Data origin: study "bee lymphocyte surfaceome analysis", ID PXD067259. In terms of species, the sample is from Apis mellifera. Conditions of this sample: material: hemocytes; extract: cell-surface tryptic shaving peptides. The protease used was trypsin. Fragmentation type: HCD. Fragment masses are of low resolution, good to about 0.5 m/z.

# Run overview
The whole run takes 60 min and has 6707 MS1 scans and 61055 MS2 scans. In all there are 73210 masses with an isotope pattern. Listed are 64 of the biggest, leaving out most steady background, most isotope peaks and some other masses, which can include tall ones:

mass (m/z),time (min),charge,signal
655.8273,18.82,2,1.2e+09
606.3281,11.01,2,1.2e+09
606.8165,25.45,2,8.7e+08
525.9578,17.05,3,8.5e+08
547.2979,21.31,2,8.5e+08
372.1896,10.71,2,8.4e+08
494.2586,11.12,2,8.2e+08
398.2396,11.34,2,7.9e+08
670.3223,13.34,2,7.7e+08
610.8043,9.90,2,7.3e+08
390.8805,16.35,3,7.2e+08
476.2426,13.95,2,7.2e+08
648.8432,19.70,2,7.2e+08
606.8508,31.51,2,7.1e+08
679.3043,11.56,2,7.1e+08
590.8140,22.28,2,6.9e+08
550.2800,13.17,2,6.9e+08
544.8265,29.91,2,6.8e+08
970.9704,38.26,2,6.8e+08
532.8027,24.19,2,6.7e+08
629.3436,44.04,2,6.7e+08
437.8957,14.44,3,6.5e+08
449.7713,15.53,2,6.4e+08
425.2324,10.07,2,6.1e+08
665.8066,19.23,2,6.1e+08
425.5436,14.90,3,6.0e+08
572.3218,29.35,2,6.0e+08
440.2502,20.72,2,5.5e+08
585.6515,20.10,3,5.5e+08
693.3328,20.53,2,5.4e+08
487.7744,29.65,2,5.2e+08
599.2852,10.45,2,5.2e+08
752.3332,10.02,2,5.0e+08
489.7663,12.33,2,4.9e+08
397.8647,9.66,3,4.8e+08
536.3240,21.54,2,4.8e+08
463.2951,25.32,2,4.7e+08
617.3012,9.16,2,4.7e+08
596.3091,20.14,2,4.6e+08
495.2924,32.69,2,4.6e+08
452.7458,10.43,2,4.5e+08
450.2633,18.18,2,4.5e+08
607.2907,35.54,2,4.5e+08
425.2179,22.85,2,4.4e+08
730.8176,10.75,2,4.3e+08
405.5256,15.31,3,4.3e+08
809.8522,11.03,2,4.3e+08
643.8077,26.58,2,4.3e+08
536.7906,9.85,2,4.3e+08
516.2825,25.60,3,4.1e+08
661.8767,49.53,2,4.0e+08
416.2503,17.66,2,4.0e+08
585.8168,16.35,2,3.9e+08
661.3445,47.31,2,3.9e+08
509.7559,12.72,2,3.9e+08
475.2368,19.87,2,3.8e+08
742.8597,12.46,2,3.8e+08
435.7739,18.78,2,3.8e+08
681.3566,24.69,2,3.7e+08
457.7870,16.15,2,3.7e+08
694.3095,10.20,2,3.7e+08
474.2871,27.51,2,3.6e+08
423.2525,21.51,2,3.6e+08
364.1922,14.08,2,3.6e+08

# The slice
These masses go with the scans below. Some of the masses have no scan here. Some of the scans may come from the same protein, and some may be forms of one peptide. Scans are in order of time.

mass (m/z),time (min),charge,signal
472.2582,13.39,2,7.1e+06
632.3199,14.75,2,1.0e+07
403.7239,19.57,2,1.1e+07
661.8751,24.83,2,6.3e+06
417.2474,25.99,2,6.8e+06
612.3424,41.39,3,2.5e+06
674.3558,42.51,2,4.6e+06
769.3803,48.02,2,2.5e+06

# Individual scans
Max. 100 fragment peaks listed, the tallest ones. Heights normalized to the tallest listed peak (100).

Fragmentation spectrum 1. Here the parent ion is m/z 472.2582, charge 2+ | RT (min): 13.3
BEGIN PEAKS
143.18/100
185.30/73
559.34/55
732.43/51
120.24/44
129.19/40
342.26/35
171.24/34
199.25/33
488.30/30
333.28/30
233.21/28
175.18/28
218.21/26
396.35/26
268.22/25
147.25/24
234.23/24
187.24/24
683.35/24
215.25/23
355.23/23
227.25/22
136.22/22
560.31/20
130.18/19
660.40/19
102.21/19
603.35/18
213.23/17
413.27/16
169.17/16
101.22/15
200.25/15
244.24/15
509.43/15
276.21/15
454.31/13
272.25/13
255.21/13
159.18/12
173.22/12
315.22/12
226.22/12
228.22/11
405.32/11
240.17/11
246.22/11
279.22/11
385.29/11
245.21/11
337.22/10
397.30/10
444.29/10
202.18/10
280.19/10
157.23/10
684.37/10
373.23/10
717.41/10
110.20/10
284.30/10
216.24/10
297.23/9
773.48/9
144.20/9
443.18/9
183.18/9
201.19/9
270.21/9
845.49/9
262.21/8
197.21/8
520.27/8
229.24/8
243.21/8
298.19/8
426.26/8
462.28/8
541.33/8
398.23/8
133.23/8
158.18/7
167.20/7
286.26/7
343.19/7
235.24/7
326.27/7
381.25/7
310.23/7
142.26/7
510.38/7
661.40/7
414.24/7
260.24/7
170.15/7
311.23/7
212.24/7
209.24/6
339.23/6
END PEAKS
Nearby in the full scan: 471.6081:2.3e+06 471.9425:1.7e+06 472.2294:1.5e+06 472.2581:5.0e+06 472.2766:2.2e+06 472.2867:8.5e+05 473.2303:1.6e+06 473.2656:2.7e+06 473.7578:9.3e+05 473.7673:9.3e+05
Explained peaks:
- y1+ +K, 147.25
- y2+ +A, 218.21
- y3+ +D, 333.28
- y4+ +E, 462.28
- y5+ +P, 559.34
- y6+ +T, 660.40
- y7+ +L, 773.48
- b2+ +GI, 171.24
- b3+ +L, 284.30
- b4+ +T, 385.29
- y1-H2O+, 129.19
- y3-H2O+, 315.22
- y5-H2O+, 541.33
- a2+, 143.18
- y5+ 13C, 560.31
- y6+ 13C, 661.40
First choice: GILTPEDAK
Confidence: 0.99
Protein: (S)-2-hydroxy-acid oxidase (552771, A0A7M7GTY1)

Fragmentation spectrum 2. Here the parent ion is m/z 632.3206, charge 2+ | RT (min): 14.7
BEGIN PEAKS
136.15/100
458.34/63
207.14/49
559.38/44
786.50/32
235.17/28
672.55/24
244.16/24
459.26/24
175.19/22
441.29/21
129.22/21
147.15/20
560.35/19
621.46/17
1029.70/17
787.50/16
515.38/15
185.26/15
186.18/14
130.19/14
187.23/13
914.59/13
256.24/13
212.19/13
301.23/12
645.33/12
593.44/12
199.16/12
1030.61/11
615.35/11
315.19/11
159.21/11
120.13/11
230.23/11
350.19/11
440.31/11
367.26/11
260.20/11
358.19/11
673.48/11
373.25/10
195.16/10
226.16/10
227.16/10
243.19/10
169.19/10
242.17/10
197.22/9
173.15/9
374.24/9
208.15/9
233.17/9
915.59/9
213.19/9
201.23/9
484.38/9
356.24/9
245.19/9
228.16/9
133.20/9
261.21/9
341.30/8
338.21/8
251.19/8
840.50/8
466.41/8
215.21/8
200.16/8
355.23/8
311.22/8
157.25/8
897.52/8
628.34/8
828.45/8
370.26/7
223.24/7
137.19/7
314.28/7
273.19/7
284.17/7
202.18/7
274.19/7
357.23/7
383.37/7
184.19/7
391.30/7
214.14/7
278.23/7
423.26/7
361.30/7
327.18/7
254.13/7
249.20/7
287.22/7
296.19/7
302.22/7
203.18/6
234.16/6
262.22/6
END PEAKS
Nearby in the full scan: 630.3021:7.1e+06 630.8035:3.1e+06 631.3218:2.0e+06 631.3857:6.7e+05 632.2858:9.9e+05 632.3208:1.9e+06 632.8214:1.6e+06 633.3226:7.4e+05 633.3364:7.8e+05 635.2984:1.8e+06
Explained peaks:
- y1+ +R, 175.19
- y3+ +SV, 361.30
- y4+ +P, 458.34
- y5+ +T, 559.38
- y6+ +L, 672.55
- y7+ +N, 786.50
- y8+ +Q, 914.59
- y9+ +D, 1029.70
- y9++, 515.38
- b2+ +YA, 235.17
- b3+ +D, 350.19
- y1-H2O+, 157.25
- y2-H2O+, 256.24
- y4-H2O+, 440.31
- y4-NH3+, 441.29
- y8-NH3+, 897.52
- a2+, 207.14
- y4+ 13C, 459.26
- y5+ 13C, 560.35
- y6+ 13C, 673.48
- y7+ 13C, 787.50
- y8+ 13C, 915.59
- y9+ 13C, 1030.61
First choice: YADQNLTPSVR
Confidence: 0.99
Protein: (S)-2-hydroxy-acid oxidase (552771, A0A7M7GTY1)

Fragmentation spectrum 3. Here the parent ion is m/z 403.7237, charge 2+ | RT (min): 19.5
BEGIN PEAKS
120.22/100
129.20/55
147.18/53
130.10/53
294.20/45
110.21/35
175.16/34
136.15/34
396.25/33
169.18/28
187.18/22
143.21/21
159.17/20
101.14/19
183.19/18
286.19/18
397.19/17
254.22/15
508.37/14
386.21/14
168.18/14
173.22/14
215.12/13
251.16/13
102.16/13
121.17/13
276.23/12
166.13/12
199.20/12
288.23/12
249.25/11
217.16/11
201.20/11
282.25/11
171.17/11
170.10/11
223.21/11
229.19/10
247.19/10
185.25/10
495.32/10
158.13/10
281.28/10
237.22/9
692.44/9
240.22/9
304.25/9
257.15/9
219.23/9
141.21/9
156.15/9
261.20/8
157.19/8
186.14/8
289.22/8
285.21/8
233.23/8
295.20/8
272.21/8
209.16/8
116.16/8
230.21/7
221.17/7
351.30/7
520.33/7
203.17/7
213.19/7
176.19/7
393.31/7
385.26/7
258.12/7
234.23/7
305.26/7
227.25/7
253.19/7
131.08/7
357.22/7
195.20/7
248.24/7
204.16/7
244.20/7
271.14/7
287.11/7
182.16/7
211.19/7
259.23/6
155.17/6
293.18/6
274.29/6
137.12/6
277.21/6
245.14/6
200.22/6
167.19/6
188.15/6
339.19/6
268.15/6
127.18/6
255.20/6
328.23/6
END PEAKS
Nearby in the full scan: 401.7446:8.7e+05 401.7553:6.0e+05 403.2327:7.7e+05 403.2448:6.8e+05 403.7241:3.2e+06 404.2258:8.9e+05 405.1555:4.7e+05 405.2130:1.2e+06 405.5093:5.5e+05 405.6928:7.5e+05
Explained peaks:
- y1+ +K, 147.18
- y2+ +F, 294.20
- y3+ +V, 393.31
- y4+ +D, 508.37
- y1-H2O+, 129.20
- y2-H2O+, 276.23
- b2-H2O+, 168.18
- b2-NH3+, 169.18
- b3-H2O+, 281.28
- b3-NH3+, 282.25
- b4-H2O+, 396.25
- b5-H2O+, 495.32
- a1+, 101.14
- a2+, 158.13
- a3+, 271.14
- imm. F, 120.22
First choice: QGIDVFK
Confidence: 0.85
Protein: (S)-2-hydroxy-acid oxidase (552771, A0A7M7GTY1)

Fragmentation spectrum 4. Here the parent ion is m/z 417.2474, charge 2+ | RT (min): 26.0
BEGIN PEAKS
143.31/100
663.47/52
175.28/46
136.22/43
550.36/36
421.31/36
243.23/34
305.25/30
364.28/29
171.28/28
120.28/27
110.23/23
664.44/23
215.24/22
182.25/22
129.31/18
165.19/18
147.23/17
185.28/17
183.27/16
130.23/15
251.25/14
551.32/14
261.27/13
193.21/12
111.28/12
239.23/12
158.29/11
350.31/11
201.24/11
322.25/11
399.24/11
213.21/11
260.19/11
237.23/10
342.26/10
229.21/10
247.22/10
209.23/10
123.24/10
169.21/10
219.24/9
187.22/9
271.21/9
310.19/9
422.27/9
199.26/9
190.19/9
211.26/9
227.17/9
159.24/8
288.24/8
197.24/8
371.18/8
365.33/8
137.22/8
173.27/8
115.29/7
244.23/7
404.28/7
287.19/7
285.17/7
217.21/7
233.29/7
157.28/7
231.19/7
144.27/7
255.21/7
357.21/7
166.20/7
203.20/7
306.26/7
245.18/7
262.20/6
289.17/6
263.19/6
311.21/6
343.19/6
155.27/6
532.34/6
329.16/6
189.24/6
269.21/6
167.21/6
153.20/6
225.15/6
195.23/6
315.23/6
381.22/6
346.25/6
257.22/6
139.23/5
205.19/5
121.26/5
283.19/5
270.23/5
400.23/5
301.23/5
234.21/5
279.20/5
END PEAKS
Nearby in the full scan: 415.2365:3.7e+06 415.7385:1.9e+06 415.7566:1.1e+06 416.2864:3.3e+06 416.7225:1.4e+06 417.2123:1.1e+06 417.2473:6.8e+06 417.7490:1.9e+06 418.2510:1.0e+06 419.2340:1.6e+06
Explained peaks:
- y1+ +R, 175.28
- y2+ +F, 322.25
- y3+ +V, 421.31
- y4+ +E, 550.36
- y5+ +L, 663.47
- b2+ +AV, 171.28
- y2-NH3+, 305.25
- y3-NH3+, 404.28
- y4-H2O+, 532.34
- b2-H2O+, 153.20
- a2+, 143.31
- imm. F, 120.28
- y3+ 13C, 422.27
- y4+ 13C, 551.32
- y5+ 13C, 664.44
First choice: AVLEVFR
Confidence: 0.90
Protein: (S)-2-hydroxy-acid oxidase (552771, A0A7M7GTY1)

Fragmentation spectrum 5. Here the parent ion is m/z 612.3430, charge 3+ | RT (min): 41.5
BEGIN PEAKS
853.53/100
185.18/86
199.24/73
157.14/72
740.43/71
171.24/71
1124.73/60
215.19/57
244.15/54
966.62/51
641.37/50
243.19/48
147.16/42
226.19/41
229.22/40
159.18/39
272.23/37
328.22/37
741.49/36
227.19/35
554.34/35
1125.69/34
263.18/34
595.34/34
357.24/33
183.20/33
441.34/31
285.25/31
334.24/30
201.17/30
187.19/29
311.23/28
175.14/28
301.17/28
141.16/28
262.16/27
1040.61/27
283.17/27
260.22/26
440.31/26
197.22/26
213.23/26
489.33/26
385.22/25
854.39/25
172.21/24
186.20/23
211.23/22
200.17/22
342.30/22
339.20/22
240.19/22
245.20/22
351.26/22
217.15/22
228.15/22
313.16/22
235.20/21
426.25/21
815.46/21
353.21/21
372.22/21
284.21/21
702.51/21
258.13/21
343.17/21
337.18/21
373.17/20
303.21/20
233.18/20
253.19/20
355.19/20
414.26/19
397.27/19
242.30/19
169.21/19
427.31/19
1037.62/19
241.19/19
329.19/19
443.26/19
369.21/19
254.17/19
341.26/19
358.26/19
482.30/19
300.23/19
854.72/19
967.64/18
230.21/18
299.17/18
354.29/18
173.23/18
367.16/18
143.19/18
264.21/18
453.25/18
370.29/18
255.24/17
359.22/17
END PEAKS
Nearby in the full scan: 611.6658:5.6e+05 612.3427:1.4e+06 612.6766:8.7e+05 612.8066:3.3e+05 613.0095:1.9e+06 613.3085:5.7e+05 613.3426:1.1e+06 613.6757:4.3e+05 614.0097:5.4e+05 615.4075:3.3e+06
Explained peaks:
- y1+ +R, 175.14
- y3+ +GA, 303.21
- y4+ +H, 440.31
- y5+ +N, 554.34
- y6+ +S, 641.37
- y7+ +V, 740.43
- y8+ +I, 853.53
- y9+ +I, 966.62
- y10+ +A, 1037.62
- y11+ +S, 1124.73
- b2+ +LA, 185.18
- y3-H2O+, 285.25
- a2+ or y1-H2O+, 157.14
- y7+ 13C, 741.49
- y8+ 13C, 854.39
- y9+ 13C, 967.64
- y11+ 13C, 1125.69
First choice: LAIENGISAIIVSNHGAR
Confidence: 0.99
Protein: (S)-2-hydroxy-acid oxidase (552771, A0A7M7GTY1)

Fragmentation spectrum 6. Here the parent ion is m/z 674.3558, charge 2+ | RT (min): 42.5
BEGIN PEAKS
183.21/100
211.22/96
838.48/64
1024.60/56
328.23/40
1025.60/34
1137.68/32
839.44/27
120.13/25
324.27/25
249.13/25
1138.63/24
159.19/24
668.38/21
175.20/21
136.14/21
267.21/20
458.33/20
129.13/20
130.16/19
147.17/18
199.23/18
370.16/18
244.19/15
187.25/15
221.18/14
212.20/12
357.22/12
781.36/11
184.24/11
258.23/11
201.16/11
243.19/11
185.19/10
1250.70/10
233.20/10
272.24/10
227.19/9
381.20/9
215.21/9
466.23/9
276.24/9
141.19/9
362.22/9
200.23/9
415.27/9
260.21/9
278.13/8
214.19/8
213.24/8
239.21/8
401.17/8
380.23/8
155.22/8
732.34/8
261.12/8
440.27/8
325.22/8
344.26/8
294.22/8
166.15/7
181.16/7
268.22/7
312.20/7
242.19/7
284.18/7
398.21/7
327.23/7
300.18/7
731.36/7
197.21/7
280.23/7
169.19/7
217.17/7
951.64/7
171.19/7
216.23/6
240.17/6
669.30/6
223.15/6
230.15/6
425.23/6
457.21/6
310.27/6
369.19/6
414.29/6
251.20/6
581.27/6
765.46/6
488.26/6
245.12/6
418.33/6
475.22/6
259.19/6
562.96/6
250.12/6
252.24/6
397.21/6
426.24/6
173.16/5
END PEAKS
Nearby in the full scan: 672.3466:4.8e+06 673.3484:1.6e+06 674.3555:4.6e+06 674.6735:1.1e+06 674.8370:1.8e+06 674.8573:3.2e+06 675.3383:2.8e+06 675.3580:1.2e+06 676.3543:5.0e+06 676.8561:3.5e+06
Explained peaks:
- y1+ +R, 175.20
- y4+ +GGE, 418.33
- y5+ +Y, 581.27
- y6+ +S, 668.38
- y7+ +L, 781.36
- y8+ +G, 838.48
- y9+ +W, 1024.60
- y10+ +L, 1137.68
- y11+ +L, 1250.70
- b2+ +PL, 211.22
- b3+ +L, 324.27
- y3-NH3+, 344.26
- y4-NH3+, 401.17
- a2+, 183.21
- imm. Y, 136.14
- imm. W, 159.19
- y6+ 13C, 669.30
- y8+ 13C, 839.44
- y9+ 13C, 1025.60
- y10+ 13C, 1138.63
First choice: PLLWGLSYGGER
Confidence: 0.99
Protein: (S)-2-hydroxy-acid oxidase (552771, A0A7M7GTY1)

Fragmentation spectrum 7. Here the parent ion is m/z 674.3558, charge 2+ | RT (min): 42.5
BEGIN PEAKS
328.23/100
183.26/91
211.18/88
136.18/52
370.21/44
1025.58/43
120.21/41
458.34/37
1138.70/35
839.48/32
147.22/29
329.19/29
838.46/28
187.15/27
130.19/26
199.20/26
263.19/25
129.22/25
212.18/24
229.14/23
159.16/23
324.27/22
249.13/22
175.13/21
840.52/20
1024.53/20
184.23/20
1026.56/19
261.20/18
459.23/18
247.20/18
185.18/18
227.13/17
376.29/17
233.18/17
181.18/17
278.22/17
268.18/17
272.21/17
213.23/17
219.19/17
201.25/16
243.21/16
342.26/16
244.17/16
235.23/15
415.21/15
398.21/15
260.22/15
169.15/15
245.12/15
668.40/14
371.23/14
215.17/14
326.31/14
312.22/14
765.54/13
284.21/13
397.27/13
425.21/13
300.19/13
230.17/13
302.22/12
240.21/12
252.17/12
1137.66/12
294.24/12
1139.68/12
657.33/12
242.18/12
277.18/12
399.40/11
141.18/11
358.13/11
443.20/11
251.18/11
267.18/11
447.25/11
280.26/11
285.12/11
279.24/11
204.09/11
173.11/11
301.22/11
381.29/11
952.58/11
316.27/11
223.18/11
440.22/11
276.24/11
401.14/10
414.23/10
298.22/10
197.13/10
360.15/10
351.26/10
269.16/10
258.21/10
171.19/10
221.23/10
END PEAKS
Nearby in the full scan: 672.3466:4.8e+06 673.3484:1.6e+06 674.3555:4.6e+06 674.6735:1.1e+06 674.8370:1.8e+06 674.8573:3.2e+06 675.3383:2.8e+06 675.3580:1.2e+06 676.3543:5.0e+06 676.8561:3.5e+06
The same precursor as scan 6 and at about the same time. The peaks in common include that scan's b2+, b3+, y1+, y6+, y8+, y9+ and y10+.
Explained peaks:
- y1+ +R, 175.13
- y6+, 668.40
- y8+ +GL, 838.46
- y9+ +W, 1024.53
- y10+ +L, 1137.66
- b2+ +PL, 211.18
- b3+ +L, 324.27
- a2+, 183.26
- imm. Y, 136.18
- imm. W, 159.16
First choice: PLLWGLSYGGER
Confidence: 0.55
Protein: (S)-2-hydroxy-acid oxidase (552771, A0A7M7GTY1), if the peptide is right

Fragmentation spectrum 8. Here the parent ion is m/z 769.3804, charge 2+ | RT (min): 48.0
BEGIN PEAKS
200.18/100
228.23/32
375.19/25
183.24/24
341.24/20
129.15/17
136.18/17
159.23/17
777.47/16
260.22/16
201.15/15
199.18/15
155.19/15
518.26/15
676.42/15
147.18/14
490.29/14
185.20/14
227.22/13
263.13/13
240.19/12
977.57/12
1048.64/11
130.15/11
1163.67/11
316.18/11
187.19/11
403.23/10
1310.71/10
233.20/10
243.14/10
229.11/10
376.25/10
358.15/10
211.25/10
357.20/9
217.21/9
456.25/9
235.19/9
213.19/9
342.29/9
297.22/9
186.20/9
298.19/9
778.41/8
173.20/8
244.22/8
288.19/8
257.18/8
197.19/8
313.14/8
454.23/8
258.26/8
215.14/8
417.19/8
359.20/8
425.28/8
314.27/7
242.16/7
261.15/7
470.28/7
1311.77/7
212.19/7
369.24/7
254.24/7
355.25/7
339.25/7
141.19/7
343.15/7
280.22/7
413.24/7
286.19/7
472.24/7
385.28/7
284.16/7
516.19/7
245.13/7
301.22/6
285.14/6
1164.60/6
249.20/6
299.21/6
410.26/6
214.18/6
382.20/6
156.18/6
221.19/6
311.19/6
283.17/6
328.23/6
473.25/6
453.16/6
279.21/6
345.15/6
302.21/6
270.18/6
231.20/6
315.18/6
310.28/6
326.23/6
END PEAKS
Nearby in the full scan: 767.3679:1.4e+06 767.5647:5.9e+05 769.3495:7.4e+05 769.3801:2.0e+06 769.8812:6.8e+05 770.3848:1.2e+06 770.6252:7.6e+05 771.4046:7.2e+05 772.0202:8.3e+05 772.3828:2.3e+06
Explained peaks:
- y1+ +K, 147.18
- y2+ +I, 260.22
- y5+ +WDD, 676.42
- y6+ +T, 777.47
- y8+ +SL, 977.57
- y9+ +A, 1048.64
- y10+ +D, 1163.67
- y11+ +F, 1310.71
- b2+ +NL, 228.23
- y1-H2O+, 129.15
- b2-NH3+, 211.25
- a2+, 200.18
- b3-H2O+ or y3-H2O+, 357.20
- b3+ or y3+, 375.19
- y4+ or b4+, 490.29
- imm. W, 159.23
- y6+ 13C, 778.41
- y10+ 13C, 1164.60
- y11+ 13C, 1311.77
First choice: NLFDASLTWDDIK
Confidence: 0.99
Protein: (S)-2-hydroxy-acid oxidase (552771, A0A7M7GTY1)

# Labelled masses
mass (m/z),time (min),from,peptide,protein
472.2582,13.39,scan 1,GILTPEDAK,(S)-2-hydroxy-acid oxidase (A0A7M7GTY1)
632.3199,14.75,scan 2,YADQNLTPSVR,(S)-2-hydroxy-acid oxidase (A0A7M7GTY1)
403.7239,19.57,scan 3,QGIDVFK,(S)-2-hydroxy-acid oxidase (A0A7M7GTY1)
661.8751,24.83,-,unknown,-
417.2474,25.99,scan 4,AVLEVFR,(S)-2-hydroxy-acid oxidase (A0A7M7GTY1)
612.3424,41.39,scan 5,LAIENGISAIIVSNHGAR,(S)-2-hydroxy-acid oxidase (A0A7M7GTY1)
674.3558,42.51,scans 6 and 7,PLLWGLSYGGER,(S)-2-hydroxy-acid oxidase (A0A7M7GTY1)
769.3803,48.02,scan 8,NLFDASLTWDDIK,(S)-2-hydroxy-acid oxidase (A0A7M7GTY1)

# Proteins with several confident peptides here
- Scans 1, 2, 3, 4, 5, 6 and 8: 7 peptides of (S)-2-hydroxy-acid oxidase (552771, A0A7M7GTY1). These scans cover residues 14-24, 209-221, 235-261, 294-300, 314-325 and 329-335 of its 367 residues. Scan 7 may belong here too.